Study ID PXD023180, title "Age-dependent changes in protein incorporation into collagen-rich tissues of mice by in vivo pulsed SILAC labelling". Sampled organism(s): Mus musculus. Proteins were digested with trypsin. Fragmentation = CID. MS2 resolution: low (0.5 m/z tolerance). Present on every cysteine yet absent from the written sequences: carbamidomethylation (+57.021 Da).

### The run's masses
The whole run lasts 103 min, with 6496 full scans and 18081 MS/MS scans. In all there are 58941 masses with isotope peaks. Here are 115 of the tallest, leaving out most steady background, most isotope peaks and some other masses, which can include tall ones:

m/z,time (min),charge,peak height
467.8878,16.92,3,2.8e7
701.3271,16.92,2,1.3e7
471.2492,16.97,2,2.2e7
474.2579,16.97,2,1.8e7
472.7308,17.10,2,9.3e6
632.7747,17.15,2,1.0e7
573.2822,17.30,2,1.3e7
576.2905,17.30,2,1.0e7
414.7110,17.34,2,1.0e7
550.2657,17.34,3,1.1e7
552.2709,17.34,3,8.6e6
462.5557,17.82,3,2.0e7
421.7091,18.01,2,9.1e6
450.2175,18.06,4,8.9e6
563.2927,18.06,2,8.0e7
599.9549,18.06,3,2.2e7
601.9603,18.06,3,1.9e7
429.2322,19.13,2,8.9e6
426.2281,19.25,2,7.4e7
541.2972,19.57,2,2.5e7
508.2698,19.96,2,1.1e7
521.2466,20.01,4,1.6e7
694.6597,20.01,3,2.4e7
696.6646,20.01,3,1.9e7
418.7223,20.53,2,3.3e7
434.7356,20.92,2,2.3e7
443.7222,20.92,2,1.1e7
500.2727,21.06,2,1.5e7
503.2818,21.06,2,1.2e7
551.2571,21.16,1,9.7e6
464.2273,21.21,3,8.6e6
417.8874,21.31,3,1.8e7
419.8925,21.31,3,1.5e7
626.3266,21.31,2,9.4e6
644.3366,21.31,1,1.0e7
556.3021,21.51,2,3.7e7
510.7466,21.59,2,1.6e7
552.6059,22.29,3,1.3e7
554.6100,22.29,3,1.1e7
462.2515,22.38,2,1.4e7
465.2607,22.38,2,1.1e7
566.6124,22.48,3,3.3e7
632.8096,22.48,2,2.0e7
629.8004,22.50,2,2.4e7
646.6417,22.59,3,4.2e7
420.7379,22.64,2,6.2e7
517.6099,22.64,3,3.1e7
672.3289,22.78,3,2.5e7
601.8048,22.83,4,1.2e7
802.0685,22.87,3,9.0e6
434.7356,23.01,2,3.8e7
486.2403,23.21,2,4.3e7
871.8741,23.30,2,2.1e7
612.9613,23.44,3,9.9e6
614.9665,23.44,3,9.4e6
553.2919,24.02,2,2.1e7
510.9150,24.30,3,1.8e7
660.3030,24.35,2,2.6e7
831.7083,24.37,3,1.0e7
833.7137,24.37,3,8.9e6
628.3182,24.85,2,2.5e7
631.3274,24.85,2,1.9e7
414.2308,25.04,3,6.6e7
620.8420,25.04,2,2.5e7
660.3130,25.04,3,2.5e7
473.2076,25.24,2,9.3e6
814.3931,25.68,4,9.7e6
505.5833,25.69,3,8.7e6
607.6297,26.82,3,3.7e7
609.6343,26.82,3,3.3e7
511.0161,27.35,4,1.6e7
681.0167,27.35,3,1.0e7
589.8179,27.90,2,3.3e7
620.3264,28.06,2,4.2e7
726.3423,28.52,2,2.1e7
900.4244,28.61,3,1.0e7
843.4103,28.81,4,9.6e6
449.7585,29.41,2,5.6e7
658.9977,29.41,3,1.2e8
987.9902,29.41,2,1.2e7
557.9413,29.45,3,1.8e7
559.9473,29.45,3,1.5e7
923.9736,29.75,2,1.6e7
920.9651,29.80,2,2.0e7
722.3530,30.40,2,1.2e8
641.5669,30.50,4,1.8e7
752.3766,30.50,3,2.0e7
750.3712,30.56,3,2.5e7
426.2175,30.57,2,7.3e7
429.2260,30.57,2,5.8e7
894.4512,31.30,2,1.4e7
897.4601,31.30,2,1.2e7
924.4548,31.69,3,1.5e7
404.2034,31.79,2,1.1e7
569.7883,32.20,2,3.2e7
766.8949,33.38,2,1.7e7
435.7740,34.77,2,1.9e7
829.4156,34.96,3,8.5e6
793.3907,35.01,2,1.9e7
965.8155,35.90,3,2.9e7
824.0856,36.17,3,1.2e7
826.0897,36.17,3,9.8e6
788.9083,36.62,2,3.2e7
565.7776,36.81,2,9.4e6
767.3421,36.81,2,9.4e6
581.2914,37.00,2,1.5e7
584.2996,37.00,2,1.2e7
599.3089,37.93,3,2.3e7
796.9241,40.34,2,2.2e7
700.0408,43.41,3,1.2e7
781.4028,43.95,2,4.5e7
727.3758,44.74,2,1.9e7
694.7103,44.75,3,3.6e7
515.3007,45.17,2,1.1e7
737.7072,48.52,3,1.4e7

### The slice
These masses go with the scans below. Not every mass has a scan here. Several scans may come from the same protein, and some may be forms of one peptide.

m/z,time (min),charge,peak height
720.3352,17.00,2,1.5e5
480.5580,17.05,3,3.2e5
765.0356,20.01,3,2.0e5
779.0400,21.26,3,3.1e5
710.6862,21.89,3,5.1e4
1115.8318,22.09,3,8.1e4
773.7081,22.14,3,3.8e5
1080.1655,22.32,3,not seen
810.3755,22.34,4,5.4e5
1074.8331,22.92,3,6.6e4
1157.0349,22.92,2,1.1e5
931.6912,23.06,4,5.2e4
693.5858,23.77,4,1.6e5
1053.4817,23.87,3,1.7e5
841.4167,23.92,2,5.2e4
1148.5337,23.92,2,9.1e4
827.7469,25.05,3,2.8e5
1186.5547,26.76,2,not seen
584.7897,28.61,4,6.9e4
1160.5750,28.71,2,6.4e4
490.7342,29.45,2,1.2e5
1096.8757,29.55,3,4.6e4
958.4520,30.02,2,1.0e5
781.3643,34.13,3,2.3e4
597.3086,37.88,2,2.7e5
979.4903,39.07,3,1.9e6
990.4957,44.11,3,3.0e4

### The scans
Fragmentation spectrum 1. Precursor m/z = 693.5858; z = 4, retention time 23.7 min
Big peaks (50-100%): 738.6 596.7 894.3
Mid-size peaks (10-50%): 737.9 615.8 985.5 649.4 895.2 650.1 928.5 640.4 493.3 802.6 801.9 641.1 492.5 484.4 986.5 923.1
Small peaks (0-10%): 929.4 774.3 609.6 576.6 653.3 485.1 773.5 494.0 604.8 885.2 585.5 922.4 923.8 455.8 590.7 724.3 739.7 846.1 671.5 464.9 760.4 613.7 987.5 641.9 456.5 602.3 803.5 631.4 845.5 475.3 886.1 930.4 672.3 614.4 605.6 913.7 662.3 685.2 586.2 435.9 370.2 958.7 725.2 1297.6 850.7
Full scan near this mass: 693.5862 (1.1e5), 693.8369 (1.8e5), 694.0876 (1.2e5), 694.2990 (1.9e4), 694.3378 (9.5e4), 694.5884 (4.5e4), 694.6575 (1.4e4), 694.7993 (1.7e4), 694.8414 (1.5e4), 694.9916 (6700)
Ranking:
  SGDRGETGPAGPSGAP(+15.99)GPAGARGAP(+15.99)GPQGPR | speculative
Identified fragments: y16(3+) (492.5), b11(2+) (493.3), y20(3+) (596.7), b6 (602.3), y21-18(3+) or y21-17(3+) (609.6), y21(3+) (615.8), b15-18(2+) (640.4), b15(2+) (649.4), b7-18 (685.2), y16(2+) (737.9), b8 (760.4), y17(2+) (773.5), b18-18(2+) or b18-17(2+) (774.3), y18(2+) (801.9), y19(2+) (845.5), y20(2+) (894.3), y21(2+) (922.4), b10 (928.5), b10 isotope (929.4), b11 (985.5), b11 isotope (986.5), b15 (1297.6)

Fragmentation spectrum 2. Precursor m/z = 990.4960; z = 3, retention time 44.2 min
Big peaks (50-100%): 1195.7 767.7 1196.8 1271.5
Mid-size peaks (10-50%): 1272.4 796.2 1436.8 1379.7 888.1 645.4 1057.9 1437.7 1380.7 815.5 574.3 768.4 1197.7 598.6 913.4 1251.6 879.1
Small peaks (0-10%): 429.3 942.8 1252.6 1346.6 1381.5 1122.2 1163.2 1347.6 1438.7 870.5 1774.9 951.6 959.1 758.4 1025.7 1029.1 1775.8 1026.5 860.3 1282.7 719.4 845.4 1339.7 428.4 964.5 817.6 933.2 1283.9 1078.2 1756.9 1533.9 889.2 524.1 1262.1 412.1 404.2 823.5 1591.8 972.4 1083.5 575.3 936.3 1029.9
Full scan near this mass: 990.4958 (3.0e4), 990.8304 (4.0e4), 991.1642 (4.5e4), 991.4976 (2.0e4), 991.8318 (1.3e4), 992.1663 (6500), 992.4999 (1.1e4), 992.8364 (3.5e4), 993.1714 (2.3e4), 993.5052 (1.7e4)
Ranking:
  GDAGQP(+15.99)GEKGPP(+15.99)GAQGPPGSP(+15.99)GPLGIAGLTGAR | tentative
  GDAGQP(+15.99)GEKGP(+15.99)PGAQGPPGSP(+15.99)GPLGIAGLTGAR | speculative
Positional isomers that this scan does not fully resolve.
Identified fragments (top candidate): y4 (404.2), y6 (574.3), y6 isotope (575.3), y13(2+) (598.6), y7 (645.4), y17(2+) or b17(2+) (767.7), y18(2+) (796.2), y9 (815.5), b20-18(2+) (879.1), b20(2+) (888.1), b10 (913.4), y31(3+) (933.2), y11 (1025.7), y23(2+) (1029.1), y24(2+) (1057.9), b24(2+) (1078.2), b26(2+) (1163.2), y13 (1195.7), y13 isotope (1196.8), b14 (1251.6), b14 isotope (1252.6), y28-18(2+) (1262.1), y28(2+) (1271.5), y14 (1282.7), y15 (1339.7), b15 (1379.7), b15 isotope (1380.7), y16 (1436.8), y16 isotope (1437.7), b20-18 (1756.9), b20 (1774.9), b20 isotope (1775.8)

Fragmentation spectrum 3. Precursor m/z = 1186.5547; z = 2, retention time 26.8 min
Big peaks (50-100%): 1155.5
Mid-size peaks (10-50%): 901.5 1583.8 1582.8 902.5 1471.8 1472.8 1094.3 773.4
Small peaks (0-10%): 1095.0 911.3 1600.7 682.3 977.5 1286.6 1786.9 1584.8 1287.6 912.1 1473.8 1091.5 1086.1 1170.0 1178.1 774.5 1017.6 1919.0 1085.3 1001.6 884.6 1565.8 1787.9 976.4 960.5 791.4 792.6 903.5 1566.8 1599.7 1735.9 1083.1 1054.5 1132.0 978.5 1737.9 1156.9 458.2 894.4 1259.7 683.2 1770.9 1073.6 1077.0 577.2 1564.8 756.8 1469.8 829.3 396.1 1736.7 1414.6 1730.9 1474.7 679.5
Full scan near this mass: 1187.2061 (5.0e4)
Ranking:
  GQP(+15.99)GVMGFP(+15.99)GPKGNDGAP(+15.99)GKNGER | speculative
  GQPGVM(+15.99)GFP(+15.99)GPKGNDGAP(+15.99)GKNGER | speculative
Positional isomers that this scan does not fully resolve.
Identified fragments (top candidate): y7 or b8-17 (773.4), y9 (901.5), y9 isotope (902.5), b10 (960.5), y22(2+) (1094.3), b15 (1471.8), b15 isotope (1472.8), y16-17 (1565.8), y16-17 isotope (1566.8), y16 (1582.8), y16 isotope (1583.8), b17 (1599.7), y18 (1786.9), y18 isotope (1787.9)

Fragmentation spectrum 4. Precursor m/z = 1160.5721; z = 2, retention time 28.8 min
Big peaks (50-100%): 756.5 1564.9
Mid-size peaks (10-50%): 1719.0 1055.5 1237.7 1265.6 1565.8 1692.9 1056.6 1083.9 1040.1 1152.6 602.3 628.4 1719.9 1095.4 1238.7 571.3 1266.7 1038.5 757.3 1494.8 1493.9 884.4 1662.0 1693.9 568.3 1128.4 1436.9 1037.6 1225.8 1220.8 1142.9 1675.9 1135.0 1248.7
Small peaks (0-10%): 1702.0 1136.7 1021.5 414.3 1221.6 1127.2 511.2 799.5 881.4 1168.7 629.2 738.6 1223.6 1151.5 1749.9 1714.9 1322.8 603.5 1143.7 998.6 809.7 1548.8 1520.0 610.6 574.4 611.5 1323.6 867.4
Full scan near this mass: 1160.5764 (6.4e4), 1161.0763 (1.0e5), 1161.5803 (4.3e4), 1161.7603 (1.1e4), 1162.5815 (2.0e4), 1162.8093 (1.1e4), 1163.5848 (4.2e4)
Ranking:
  GPSGFRGPAGPNGIP(+15.99)GEKGPP(+15.99)GER | fair
Identified fragments: y5 (571.3), a6 (574.4), b6 (602.3), y6 (628.4), y6 isotope (629.2), y7 or b8 (756.5), a9 (799.5), b9-18 (809.7), b10 (884.4), y10-18 (1037.6), y10-17 (1038.5), y21(2+) (1040.1), y10 (1055.5), y10 isotope (1056.6), y22(2+) (1083.9), b12 (1095.4), b13 (1152.6), y11 (1168.7), y12 (1225.8), a14 (1237.7), b14-17 (1248.7), b14 (1265.6), b14 isotope (1266.7), y13-17 (1322.8), y13-17 isotope (1323.6), y14 (1436.9), y15 (1493.9), y15 isotope (1494.8), y16 (1564.9), y16 isotope (1565.8), y17 (1662.0), b18-17 (1675.9), b18 (1692.9), b18 isotope (1693.9), y18 (1719.0), y18 isotope (1719.9), b19 (1749.9)

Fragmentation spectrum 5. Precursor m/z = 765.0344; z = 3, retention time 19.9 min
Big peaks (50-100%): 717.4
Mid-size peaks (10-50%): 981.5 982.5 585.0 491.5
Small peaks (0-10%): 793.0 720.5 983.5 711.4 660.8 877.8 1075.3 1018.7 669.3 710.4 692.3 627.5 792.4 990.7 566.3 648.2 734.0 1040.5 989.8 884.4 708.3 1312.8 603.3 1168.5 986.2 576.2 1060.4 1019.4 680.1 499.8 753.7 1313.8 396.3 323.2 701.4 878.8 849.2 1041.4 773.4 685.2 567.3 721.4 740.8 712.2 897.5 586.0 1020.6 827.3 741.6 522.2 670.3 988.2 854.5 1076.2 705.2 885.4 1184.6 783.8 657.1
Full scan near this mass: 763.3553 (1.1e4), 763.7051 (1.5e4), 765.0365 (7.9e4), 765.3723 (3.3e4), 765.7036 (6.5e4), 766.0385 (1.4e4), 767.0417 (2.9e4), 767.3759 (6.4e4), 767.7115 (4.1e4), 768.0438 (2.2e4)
Ranking: none found

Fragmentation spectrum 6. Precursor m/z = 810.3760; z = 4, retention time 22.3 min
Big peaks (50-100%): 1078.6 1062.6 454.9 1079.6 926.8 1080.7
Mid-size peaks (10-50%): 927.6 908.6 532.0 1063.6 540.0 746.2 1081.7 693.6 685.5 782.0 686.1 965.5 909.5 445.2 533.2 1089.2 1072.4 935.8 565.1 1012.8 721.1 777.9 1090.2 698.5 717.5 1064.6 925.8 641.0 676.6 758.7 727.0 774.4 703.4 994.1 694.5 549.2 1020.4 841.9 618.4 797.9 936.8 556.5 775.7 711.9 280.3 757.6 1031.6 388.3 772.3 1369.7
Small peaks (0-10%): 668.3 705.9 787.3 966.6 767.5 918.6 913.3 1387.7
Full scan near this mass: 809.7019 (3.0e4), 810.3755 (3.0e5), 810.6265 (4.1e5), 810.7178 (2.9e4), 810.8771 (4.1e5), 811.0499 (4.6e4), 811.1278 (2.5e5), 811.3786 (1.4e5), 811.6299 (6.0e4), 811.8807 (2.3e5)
Ranking:
  DGSP(+15.99)GGKGDRGENGSP(+15.99)GAP(+15.99)GAP(+15.99)GHPGPP(+15.99)GPVGPSGK | speculative
  DGSP(+15.99)GGKGDRGENGSP(+15.99)GAP(+15.99)GAPGHP(+15.99)GPP(+15.99)GPVGPSGK | speculative
  DGSP(+15.99)GGKGDRGENGSP(+15.99)GAPGAP(+15.99)GHP(+15.99)GPP(+15.99)GPVGPSGK | speculative
  DGSP(+15.99)GGKGDRGENGSPGAP(+15.99)GAP(+15.99)GHP(+15.99)GPP(+15.99)GPVGPSGK | speculative
Positional isomers that this scan does not fully resolve.
Identified fragments (top candidate): y4 (388.3), y5 (445.2), y10(2+) (454.9), y12(2+) (532.0), y15(2+) or b15-18(2+) (685.5), y8 (698.5), y16(2+) (721.1), b26(3+) (777.9), b9 (787.3), y19(2+) or b28-18(3+) (841.9), y10 (908.6), y10 isotope (909.5), y21(2+) (926.8), b21(2+) (935.8), y11 (965.5), y11 isotope (966.6), y33(3+) (994.1), b34(3+) (1012.8), b23(2+) (1020.4), b35(3+) (1031.6), y12 (1062.6), y12 isotope (1063.6), b24(2+) (1089.2), y15 (1369.7), b15 (1387.7)

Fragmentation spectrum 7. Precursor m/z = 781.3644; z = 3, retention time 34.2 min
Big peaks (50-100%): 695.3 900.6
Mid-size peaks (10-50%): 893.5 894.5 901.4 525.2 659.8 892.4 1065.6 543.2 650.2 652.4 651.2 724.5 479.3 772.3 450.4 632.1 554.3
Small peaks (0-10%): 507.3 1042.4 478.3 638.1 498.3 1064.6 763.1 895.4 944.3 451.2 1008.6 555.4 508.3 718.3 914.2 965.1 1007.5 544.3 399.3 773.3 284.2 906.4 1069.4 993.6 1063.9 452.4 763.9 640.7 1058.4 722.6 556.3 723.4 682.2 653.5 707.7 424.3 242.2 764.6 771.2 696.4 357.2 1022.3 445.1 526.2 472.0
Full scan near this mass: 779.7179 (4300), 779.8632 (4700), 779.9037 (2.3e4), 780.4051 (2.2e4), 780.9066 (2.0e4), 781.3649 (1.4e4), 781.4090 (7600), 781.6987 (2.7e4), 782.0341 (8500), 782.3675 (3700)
Ranking:
  DGSPGEP(+15.99)GANGLP(+15.99)GAAGERGPSGFR | speculative
Identified fragments: b4 (357.2), b11(2+) (478.3), b6-18 (525.2), b6-18 isotope (526.2), b6 (543.2), b6 isotope (544.3), y13(2+) (638.1), y22(3+) or b8-18 (695.3), y19(2+) (900.6), y20(2+) (965.1), y21(2+) (993.6), y22(2+) (1042.4)

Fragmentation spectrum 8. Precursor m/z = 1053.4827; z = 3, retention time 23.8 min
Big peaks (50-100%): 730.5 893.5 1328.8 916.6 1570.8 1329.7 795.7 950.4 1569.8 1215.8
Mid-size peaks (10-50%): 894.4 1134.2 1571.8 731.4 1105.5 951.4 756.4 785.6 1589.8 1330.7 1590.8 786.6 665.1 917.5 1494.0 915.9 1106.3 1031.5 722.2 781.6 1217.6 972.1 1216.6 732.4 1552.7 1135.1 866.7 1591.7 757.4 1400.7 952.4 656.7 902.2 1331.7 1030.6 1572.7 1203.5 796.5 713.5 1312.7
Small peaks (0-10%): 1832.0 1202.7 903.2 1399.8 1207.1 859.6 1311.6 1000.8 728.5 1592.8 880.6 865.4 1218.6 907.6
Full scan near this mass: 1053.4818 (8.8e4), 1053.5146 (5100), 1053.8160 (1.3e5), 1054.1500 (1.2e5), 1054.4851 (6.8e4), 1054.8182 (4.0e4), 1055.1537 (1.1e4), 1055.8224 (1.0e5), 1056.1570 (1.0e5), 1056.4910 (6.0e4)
Ranking:
  GGP(+15.99)GERGEHGPP(+15.99)GPAGFP(+15.99)GAP(+15.99)GQNGEP(+15.99)GAKGER | speculative
Identified fragments: y13(2+) (665.1), b16(2+) (722.2), y7 (730.5), y7 isotope (731.4), b8 or y24(3+) (756.4), y16(2+) (785.6), b17(2+) (795.7), y8 (859.6), b19(2+) (880.6), b9 (893.5), b9 isotope (894.4), b20(2+) or y28(3+) (915.9), y9 (916.6), y9 isotope (917.5), b10 (950.4), b10 isotope (951.4), y10 (1030.6), y23(2+) (1105.5), y12 (1215.8), b13 (1217.6), b13 isotope (1218.6), y13-17 (1311.6), y13 (1328.8), y13 isotope (1329.7), y14 or b30(2+) (1399.8), y16 (1569.8), b17 (1589.8), b17 isotope (1590.8)

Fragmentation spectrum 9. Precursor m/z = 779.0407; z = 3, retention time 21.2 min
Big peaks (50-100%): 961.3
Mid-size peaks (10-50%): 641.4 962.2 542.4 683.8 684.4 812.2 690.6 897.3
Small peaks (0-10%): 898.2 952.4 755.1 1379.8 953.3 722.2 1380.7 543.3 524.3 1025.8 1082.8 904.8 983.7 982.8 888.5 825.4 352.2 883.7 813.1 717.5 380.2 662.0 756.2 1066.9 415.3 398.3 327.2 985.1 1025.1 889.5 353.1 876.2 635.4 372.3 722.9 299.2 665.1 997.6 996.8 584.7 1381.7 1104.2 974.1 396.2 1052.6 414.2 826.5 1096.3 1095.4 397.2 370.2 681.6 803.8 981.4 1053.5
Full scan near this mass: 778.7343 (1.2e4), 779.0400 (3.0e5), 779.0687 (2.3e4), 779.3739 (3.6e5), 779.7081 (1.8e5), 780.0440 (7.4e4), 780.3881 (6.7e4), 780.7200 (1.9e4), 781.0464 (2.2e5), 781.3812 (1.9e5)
Ranking:
  GNDGAP(+15.99)GKNGERGGP(+15.99)GGP(+15.99)GLP(+15.99)GPAGK | fair
Identified fragments: y4 (372.3), b5 (415.3), y6-18 (524.3), y6 (542.4), y6 isotope (543.3), y21(3+) (641.4), y15(2+) (662.0), y23(3+) (683.8), b15-17(2+) (690.6), y17(2+) (755.1), y18(2+) or b18(2+) (812.2), y9 (825.4), y9 isotope (826.5), y19(2+) (876.2), b20(2+) (897.3), y21-18(2+) or y21-17(2+) (952.4), y21(2+) (961.3), y22(2+) (996.8), y23(2+) (1025.1), y12 (1052.6), y12 isotope (1053.5)

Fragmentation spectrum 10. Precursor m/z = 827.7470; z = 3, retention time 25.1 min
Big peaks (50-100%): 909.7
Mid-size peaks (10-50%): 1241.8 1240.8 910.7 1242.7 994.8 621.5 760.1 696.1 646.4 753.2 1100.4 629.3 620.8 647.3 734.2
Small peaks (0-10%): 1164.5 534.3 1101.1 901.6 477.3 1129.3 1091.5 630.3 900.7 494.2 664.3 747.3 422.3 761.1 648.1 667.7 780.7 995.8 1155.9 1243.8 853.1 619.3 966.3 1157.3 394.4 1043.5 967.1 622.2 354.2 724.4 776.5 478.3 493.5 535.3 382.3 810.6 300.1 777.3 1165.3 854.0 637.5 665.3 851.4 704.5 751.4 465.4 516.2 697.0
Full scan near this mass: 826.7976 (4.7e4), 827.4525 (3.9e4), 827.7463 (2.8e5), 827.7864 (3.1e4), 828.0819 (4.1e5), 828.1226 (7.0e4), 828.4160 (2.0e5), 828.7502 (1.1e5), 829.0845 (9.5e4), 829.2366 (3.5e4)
Ranking:
  GPAGPNGIP(+15.99)GEKGPP(+15.99)GERGGP(+15.99)GPAGPR | speculative
Identified fragments: b6-17 (477.3), b6-17 isotope (478.3), b6 (494.2), b8-18 (646.4), b8 (664.3), b8 isotope (665.3), y15(2+) (696.1), y8 (724.4), y23(3+) (734.2), y24(3+) (753.2), y16(2+) (760.1), y18(2+) (853.1), y19(2+) (909.7), y21(2+) (994.8), b12 (1091.5), y23(2+) (1100.4), y25(2+) (1164.5)

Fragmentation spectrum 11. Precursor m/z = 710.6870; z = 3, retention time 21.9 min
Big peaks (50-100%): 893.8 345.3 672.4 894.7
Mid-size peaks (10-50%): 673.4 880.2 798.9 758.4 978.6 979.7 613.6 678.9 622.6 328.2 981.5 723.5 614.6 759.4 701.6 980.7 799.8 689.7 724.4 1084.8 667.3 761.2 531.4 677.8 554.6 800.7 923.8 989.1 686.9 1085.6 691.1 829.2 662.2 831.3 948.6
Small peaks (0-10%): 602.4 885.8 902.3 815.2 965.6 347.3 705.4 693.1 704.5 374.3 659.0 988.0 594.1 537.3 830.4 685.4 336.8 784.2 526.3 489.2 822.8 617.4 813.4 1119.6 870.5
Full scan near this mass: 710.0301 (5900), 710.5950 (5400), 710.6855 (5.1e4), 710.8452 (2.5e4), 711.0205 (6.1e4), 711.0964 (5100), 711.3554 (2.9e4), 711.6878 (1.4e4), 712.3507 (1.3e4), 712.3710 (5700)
Ranking:
  GPP(+15.99)GERGGP(+15.99)GPAGPRGVAGEP(+15.99)GR | tentative
  GP(+15.99)PGERGGP(+15.99)GPAGPRGVAGEP(+15.99)GR | speculative
  GP(+15.99)P(+15.99)GERGGPGPAGPRGVAGEP(+15.99)GR | speculative
Positional isomers that this scan does not fully resolve.
Identified fragments (top candidate): y3-17 (328.2), y3 (345.3), y5 (531.4), y6 (602.4), b7 (667.3), b15(2+) (686.9), y8 (758.4), y8 isotope (759.4), y17(2+) (761.2), b19(2+) (829.2), b20(2+) (893.8), b22(2+) (978.6), b13 (1119.6)

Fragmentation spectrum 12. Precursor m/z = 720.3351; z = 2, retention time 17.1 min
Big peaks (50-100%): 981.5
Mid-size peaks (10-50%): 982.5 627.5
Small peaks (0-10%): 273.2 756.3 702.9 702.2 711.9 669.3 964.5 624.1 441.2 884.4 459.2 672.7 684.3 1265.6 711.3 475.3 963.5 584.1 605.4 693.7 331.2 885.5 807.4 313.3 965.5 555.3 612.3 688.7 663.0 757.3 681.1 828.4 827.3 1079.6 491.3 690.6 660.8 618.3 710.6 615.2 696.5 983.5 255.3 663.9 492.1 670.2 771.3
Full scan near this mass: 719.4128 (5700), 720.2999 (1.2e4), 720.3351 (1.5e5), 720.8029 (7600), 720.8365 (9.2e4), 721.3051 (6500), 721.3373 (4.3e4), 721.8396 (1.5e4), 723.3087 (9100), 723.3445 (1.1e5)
Ranking:
  GESGKPGASGHNGER | firm
Identified fragments: b4-18 (313.3), b4 (331.2), b5-18 (441.2), b5 (459.2), y4 (475.3), y5 (612.3), y13(2+) (627.5), y6 (669.3), y6 isotope (670.2), b8 (684.3), p-18(2+) (711.3), y7 (756.3), y7 isotope (757.3), b9 (771.3), b10 (828.4), y9 (884.4), y9 isotope (885.5), y10-18 (963.5), y10-17 (964.5), y10 (981.5), y10 isotope (982.5), b14 (1265.6)

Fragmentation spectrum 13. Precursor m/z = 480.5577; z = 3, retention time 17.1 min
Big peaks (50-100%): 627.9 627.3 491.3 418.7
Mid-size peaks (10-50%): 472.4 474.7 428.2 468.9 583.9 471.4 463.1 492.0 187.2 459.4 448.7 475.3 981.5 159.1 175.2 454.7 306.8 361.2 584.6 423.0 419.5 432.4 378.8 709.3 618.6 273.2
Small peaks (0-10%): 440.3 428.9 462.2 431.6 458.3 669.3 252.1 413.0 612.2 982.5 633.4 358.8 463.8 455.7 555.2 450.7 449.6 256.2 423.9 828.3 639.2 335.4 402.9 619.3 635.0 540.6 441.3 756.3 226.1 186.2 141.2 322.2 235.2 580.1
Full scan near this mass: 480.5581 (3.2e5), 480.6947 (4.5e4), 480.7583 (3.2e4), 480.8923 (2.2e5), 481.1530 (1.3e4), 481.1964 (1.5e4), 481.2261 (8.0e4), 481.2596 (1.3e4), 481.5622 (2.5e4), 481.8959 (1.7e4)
The same neutral mass as scan 12, at another charge and at about the same time. The peaks in common include scan 12's b5, b10, y4, y6, y7, y10 and y13(2+).
Ranking:
  GESGKPGASGHNGER | firm
Identified fragments: a2 (159.1), y1 (175.2), b2 (187.2), b3-18 (256.2), y5(2+) (306.8), y6(2+) (335.4), y3 (361.2), y7(2+) (378.8), y13(3+) (418.7), y4-17 (458.3), b5 (459.4), p-18(3+) (474.7), y4 (475.3), y10(2+) (491.3), b12(2+) (540.6), y11(2+) (555.2), y12(2+) (583.9), y13(2+) (627.3), b14(2+) (633.4), y6 (669.3), y7 (756.3), b10 (828.3), y10 (981.5), y10 isotope (982.5)

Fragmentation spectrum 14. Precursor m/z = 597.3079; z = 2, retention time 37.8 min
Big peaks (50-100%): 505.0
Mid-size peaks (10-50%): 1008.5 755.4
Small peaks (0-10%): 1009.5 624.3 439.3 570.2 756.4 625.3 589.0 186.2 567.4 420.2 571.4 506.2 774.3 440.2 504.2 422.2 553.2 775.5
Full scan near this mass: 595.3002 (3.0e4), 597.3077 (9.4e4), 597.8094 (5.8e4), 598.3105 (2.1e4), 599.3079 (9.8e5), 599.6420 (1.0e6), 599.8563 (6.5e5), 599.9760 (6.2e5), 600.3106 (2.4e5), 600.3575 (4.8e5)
Ranking:
  GQPGVMGFP(+15.99)GPK(+6.02) | fair
Identified fragments: b2 (186.2), y4 (420.2), b5-17 (422.2), b5 (439.3), b5 isotope (440.2), y10(2+) (505.0), b6-17 (553.2), y5 (567.4), b6 (570.2), b6 isotope (571.4), y6 (624.3), y6 isotope (625.3), y7 (755.4), b8 (774.3), y10 (1008.5), y10 isotope (1009.5)

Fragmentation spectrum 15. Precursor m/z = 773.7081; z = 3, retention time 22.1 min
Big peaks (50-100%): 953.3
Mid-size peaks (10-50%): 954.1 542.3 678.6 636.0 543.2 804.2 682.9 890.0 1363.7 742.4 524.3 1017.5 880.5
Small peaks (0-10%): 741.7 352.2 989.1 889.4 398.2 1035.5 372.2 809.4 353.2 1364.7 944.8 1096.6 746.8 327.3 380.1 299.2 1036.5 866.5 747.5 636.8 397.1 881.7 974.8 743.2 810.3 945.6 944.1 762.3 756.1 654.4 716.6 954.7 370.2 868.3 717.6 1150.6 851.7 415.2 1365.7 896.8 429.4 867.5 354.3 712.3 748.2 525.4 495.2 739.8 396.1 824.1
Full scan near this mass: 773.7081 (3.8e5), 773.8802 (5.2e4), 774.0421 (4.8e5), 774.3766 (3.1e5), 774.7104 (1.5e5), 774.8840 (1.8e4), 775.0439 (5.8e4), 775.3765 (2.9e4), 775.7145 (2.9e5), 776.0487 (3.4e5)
Ranking:
  GNDGAP(+15.99)GKNGERGGP(+15.99)GGPGLP(+15.99)GPAGK | speculative
Identified fragments: y4 (372.2), b5-18 (397.1), b5-17 (398.2), b5 (415.2), y5 (429.4), y6-18 (524.3), y6-18 isotope (525.4), y6 (542.3), y6 isotope (543.2), y21(3+) (636.0), y23(3+) (678.6), y8 (712.3), b17(2+) (756.1), y18(2+) or b18(2+) (804.2), y10 (866.5), b20-18(2+) (880.5), b20(2+) (889.4), y21(2+) (953.3), y14 (1150.6)

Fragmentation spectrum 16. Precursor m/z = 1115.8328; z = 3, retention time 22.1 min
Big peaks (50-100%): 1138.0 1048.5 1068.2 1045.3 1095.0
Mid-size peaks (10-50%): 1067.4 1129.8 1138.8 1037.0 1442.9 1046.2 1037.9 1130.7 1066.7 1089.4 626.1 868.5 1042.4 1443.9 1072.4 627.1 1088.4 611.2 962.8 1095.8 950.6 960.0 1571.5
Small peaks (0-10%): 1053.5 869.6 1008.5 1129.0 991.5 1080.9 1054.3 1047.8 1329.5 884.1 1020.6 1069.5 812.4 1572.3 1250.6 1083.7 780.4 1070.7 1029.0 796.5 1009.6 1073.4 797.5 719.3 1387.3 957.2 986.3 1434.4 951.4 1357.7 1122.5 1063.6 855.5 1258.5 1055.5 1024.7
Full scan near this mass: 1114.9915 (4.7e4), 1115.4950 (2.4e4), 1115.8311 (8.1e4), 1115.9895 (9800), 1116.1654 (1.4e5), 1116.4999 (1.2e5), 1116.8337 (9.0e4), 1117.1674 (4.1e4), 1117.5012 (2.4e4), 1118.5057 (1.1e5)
Ranking:
  GM(+15.99)P(+15.99)GSP(+15.99)GGPGNDGKP(+15.99)GP(+15.99)PGSQGESGRP(+15.99)GPP(+15.99)GPSGPR | speculative
  GM(+15.99)P(+15.99)GSP(+15.99)GGPGNDGKP(+15.99)GPP(+15.99)GSQGESGRP(+15.99)GP(+15.99)PGPSGPR | speculative
Positional isomers that this scan does not fully resolve.
Identified fragments (top candidate): y13(2+) (626.1), y8 (780.4), y10 (950.6), y10 isotope (951.4), b11 (957.2), y20(2+) (960.0), y22(2+) (1045.3), b23(2+) (1048.5), b12 (1072.4), b12 isotope (1073.4), y11-18 (1088.4), y11-17 (1089.4), y24(2+) (1138.0), y13 (1250.6), y29(2+) (1357.7), y31(2+) (1442.9), y34(2+) (1571.5)

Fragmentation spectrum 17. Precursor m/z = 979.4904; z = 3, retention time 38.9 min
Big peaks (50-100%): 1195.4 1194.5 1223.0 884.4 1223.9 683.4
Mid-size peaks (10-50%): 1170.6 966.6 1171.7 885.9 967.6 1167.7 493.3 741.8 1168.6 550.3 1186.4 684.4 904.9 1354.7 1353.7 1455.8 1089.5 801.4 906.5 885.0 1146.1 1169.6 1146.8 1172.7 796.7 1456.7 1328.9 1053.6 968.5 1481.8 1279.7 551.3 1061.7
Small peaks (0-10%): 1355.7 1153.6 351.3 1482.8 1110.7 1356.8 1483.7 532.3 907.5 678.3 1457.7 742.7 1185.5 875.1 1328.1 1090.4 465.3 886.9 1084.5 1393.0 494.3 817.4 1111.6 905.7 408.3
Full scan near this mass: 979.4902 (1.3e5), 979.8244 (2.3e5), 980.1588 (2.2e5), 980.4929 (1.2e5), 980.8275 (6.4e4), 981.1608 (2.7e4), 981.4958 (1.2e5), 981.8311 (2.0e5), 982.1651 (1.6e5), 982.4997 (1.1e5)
Ranking:
  GPAGPIGPP(+15.99)GPAGQP(+15.99)GDKGEGGSP(+15.99)GLP(+15.99)GIAGPR | tentative
Identified fragments: a6 (465.3), b6 (493.3), b6 isotope (494.3), b7-18 (532.3), b7 (550.3), b7 isotope (551.3), y7 (683.4), y7 isotope (684.4), y16(2+) (741.8), y26(3+) or y8 (796.7), b10 (817.4), y19-18(2+) (875.1), y19(2+) (884.4), b20(2+) or y29(3+) (885.9), y10 (966.6), y11 (1053.6), y24(2+) (1089.5), y12 (1110.7), y12 isotope (1111.6), b14-17 (1153.6), y13 (1167.7), y13 isotope (1168.6), b14 (1170.6), b14 isotope (1171.7), y26(2+) (1194.5), y27(2+) (1223.0), y29(2+) (1328.1), y15 (1353.7), y15 isotope (1354.7), b17 (1455.8), b17 isotope (1456.7), y16 (1481.8), y16 isotope (1482.8)

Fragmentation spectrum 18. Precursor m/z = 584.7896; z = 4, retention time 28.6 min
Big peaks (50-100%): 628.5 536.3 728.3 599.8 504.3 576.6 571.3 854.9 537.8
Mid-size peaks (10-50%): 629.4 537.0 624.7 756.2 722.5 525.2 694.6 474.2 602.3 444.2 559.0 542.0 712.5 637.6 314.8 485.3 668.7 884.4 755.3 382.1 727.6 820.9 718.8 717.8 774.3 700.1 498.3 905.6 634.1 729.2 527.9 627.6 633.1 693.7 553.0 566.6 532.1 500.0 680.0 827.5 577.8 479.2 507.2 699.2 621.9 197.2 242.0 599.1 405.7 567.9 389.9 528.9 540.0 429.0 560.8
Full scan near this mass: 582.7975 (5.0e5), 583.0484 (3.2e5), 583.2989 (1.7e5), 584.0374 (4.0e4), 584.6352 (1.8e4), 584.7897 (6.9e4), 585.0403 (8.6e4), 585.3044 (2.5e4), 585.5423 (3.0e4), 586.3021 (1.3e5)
Ranking: no confident match

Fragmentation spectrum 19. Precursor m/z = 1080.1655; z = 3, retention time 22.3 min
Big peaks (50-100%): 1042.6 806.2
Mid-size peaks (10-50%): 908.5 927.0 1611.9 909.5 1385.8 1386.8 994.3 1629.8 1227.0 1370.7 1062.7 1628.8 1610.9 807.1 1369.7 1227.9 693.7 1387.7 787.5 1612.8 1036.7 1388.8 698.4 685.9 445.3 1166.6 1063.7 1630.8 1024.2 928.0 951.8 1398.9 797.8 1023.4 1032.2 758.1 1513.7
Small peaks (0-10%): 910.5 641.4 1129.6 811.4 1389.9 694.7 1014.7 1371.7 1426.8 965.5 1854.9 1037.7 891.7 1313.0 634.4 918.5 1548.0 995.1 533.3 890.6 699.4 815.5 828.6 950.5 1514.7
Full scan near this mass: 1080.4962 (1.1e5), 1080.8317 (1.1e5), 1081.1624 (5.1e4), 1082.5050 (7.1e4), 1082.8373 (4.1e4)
Ranking:
  DGSP(+15.99)GGKGDRGENGSP(+15.99)GAPGAP(+15.99)GHP(+15.99)GPP(+15.99)GPVGPSGK | speculative
  DGSP(+15.99)GGKGDRGENGSP(+15.99)GAP(+15.99)GAP(+15.99)GHPGPP(+15.99)GPVGPSGK | speculative
Positional isomers that this scan does not fully resolve.
Identified fragments (top candidate): y5 (445.3), y7 (641.4), y8 (698.4), y8 isotope (699.4), b9 (787.5), y18(2+) (806.2), y9 (811.4), y10-18 (890.6), y10 (908.5), y10 isotope (909.5), y11 (965.5), b12 (1129.6), y27(2+) (1227.0), y29(2+) (1313.0), b15-18 (1369.7), b15-17 (1370.7), b15-17 isotope (1371.7), y15 (1385.8), y15 isotope (1386.8), y17 (1513.7), y17 isotope (1514.7), y18 (1610.9), b18 (1628.8), b18 isotope (1629.8)

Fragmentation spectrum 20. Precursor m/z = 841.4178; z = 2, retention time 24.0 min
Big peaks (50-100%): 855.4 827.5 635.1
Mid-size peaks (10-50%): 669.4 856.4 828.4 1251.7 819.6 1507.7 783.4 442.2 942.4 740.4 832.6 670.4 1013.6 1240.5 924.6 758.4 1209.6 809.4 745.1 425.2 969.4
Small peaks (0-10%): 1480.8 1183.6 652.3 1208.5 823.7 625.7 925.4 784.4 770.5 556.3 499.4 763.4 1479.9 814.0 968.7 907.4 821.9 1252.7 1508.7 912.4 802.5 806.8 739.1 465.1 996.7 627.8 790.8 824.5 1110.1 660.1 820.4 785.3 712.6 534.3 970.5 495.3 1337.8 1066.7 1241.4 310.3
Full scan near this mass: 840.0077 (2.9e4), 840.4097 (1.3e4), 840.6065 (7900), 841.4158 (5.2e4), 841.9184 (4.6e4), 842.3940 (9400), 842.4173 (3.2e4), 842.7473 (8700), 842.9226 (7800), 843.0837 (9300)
Ranking:
  GVAGEP(+15.99)GRDGTP(+15.99)GGPGIR | fair
Identified fragments: y4-17 (425.2), y4 (442.2), y5 (499.4), y6 (556.3), y13(2+) (635.1), y7-17 (652.3), y7 (669.4), y7 isotope (670.4), b8 (740.4), y16(2+) (763.4), y8 (770.5), y9-18 (809.4), y9 (827.5), y9 isotope (828.4), p-18(2+) (832.6), b9 (855.4), b9 isotope (856.4), b10 (912.4), y10 (942.4), b11 (1013.6), b13 (1183.6), b14 (1240.5), b14 isotope (1241.4), y13-17 (1251.7), y13-17 isotope (1252.7), b15 (1337.8), b17 (1507.7)

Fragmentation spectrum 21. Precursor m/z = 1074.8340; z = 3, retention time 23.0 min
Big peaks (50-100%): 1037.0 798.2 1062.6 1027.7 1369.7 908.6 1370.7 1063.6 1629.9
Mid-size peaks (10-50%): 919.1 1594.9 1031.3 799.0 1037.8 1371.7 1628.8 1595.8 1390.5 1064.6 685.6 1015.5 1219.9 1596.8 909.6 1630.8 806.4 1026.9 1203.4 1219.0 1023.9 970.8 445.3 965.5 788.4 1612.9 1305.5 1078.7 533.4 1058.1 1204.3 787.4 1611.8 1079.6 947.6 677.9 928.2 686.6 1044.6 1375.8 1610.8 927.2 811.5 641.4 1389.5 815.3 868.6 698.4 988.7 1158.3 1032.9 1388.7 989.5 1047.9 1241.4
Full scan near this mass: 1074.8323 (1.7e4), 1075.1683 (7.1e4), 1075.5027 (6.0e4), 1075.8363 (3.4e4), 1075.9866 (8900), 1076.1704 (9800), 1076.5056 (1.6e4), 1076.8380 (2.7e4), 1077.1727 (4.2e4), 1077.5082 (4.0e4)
Ranking:
  DGSP(+15.99)GGKGDRGENGSP(+15.99)GAPGAP(+15.99)GHPGPP(+15.99)GPVGPSGK | speculative
Identified fragments: y5 (445.3), y7 (641.4), y8 (698.4), b9 (787.4), y18(2+) (798.2), y9 (811.5), b18(2+) (815.3), y10 (908.6), y10 isotope (909.6), y11-18 (947.6), y11 (965.5), y33(3+) (988.7), y24(2+) (1047.9), y12 (1062.6), y12 isotope (1063.6), b26(2+) (1158.3), y27(2+) (1219.0), y15 (1369.7), y15 isotope (1370.7), y18 (1594.9), y18 isotope (1595.8), b18-18 (1610.8), b18 (1628.8)

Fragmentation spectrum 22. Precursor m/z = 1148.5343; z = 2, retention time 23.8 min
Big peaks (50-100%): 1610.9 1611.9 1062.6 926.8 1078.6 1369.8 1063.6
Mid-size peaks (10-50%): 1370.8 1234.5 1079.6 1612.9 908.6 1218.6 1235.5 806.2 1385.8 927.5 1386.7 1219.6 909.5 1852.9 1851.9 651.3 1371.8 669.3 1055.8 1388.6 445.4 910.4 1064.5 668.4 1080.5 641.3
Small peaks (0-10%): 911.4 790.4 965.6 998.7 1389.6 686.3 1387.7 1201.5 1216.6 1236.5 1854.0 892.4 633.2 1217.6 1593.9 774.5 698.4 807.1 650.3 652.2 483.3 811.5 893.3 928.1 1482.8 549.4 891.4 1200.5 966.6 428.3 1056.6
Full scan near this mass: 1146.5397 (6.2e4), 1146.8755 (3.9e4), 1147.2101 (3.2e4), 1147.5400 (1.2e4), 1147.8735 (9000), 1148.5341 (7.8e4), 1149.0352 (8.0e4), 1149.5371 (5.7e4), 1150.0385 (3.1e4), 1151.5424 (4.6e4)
Ranking:
  GENGSP(+15.99)GAP(+15.99)GAP(+15.99)GHPGPP(+15.99)GPVGPSGK | speculative
  GENGSP(+15.99)GAP(+15.99)GAPGHP(+15.99)GPP(+15.99)GPVGPSGK | speculative
Positional isomers that this scan does not fully resolve.
Identified fragments (top candidate): y5 or b5 (445.4), y7 (641.3), b8-18 (668.4), b8-17 (669.3), b8 (686.3), y8 (698.4), y18(2+) (806.2), y9 (811.5), y10-17 (891.4), y10 (908.6), y21(2+) or b21(2+) (926.8), b11 (927.5), y11 (965.6), y11 isotope (966.6), y23(2+) (998.7), y24(2+) (1055.8), y12 (1062.6), y12 isotope (1063.6), b14-18 (1216.6), b14 (1234.5), b14 isotope (1235.5), y15 (1369.8), y15 isotope (1370.8), b16 (1388.6), b16 isotope (1389.6), y18-17 (1593.9), y18 (1610.9), y18 isotope (1611.9), b21 or y21 (1851.9)

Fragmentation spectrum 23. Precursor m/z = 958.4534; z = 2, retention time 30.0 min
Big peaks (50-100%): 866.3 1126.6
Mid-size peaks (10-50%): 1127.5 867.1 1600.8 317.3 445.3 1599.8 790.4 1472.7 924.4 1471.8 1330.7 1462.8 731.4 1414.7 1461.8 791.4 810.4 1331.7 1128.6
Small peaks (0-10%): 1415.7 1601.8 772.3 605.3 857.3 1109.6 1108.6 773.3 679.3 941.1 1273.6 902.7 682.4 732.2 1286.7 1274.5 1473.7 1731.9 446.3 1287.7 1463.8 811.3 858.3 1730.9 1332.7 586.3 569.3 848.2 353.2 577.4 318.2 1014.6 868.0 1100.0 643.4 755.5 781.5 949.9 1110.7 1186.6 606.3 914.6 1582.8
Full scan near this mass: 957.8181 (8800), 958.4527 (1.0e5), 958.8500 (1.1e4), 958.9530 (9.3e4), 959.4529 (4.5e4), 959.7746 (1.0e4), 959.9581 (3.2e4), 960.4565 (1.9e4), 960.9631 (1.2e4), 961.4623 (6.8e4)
Ranking:
  GQP(+15.99)GVMGFP(+15.99)GPKGNDGAP(+15.99)GK | fair
Identified fragments: y3 (317.3), y5 (445.3), y5 isotope (446.3), b6-17 (569.3), b6 (586.3), b7 (643.4), y8 (731.4), b8-18 (772.3), b8 (790.4), b8 isotope (791.4), y18(2+) (866.3), y12-18 (1108.6), y12-17 (1109.6), y12-17 isotope (1110.7), y12 (1126.6), y12 isotope (1127.5), y13 (1273.6), y13 isotope (1274.5), y14 (1330.7), y14 isotope (1331.7), y15 (1461.8), y15 isotope (1462.8), b15 (1471.8), b15 isotope (1472.7), b17-17 (1582.8), b17 (1599.8), y17-17 (1600.8), y17-17 isotope (1601.8), y18 (1730.9), y18 isotope (1731.9)

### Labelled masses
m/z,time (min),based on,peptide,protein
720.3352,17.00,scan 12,GESGKPGASGHNGER,Col3a1
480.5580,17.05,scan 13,GESGKPGASGHNGER,Col3a1
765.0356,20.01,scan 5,not assigned,-
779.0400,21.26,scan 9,GNDGAP(+15.99)GKNGERGGP(+15.99)GGP(+15.99)GLP(+15.99)GPAGK (uncertain),"Col3a1, if the peptide is right"
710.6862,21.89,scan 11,GPP(+15.99)GERGGP(+15.99)GPAGPRGVAGEP(+15.99)GR (only a guess),"Col3a1, if the peptide is right"
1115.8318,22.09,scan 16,GM(+15.99)P(+15.99)GSP(+15.99)GGPGNDGKP(+15.99)GP(+15.99)PGSQGESGRP(+15.99)GPP(+15.99)GPSGPR (only a guess),"Col3a1, if the peptide is right"
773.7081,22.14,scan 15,GNDGAP(+15.99)GKNGERGGP(+15.99)GGPGLP(+15.99)GPAGK (only a guess),"Col3a1, if the peptide is right"
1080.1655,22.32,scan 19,DGSP(+15.99)GGKGDRGENGSP(+15.99)GAPGAP(+15.99)GHP(+15.99)GPP(+15.99)GPVGPSGK (only a guess),"Col3a1, if the peptide is right"
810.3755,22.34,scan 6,DGSP(+15.99)GGKGDRGENGSP(+15.99)GAP(+15.99)GAP(+15.99)GHPGPP(+15.99)GPVGPSGK (only a guess),"Col3a1, if the peptide is right"
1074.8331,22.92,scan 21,DGSP(+15.99)GGKGDRGENGSP(+15.99)GAPGAP(+15.99)GHPGPP(+15.99)GPVGPSGK (only a guess),"Col3a1, if the peptide is right"
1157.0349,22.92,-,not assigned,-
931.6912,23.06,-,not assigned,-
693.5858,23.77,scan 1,SGDRGETGPAGPSGAP(+15.99)GPAGARGAP(+15.99)GPQGPR (only a guess),"Col3a1, if the peptide is right"
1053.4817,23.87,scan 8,GGP(+15.99)GERGEHGPP(+15.99)GPAGFP(+15.99)GAP(+15.99)GQNGEP(+15.99)GAKGER (only a guess),"Col3a1, if the peptide is right"
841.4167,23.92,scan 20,GVAGEP(+15.99)GRDGTP(+15.99)GGPGIR (uncertain),"Col3a1, if the peptide is right"
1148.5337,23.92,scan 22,GENGSP(+15.99)GAP(+15.99)GAP(+15.99)GHPGPP(+15.99)GPVGPSGK (only a guess),"Col3a1, if the peptide is right"
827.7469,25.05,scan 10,GPAGPNGIP(+15.99)GEKGPP(+15.99)GERGGP(+15.99)GPAGPR (only a guess),"Col3a1, if the peptide is right"
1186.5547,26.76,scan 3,GQP(+15.99)GVMGFP(+15.99)GPKGNDGAP(+15.99)GKNGER (only a guess),"Col3a1, if the peptide is right"
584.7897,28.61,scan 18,not assigned,-
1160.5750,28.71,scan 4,GPSGFRGPAGPNGIP(+15.99)GEKGPP(+15.99)GER (uncertain),"Col3a1, if the peptide is right"
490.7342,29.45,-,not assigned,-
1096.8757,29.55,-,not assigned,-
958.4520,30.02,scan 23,GQP(+15.99)GVMGFP(+15.99)GPKGNDGAP(+15.99)GK (uncertain),"Col3a1, if the peptide is right"
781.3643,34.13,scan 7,DGSPGEP(+15.99)GANGLP(+15.99)GAAGERGPSGFR (only a guess),"Col3a1, if the peptide is right"
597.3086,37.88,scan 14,GQPGVMGFP(+15.99)GPK(+6.02) (uncertain),"Col3a1 (or a close relative), if the peptide is right"
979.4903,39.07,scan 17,GPAGPIGPP(+15.99)GPAGQP(+15.99)GDKGEGGSP(+15.99)GLP(+15.99)GIAGPR (uncertain),"Col3a1, if the peptide is right"
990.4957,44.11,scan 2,GDAGQP(+15.99)GEKGPP(+15.99)GAQGPPGSP(+15.99)GPLGIAGLTGAR (only a guess),"Col3a1, if the peptide is right"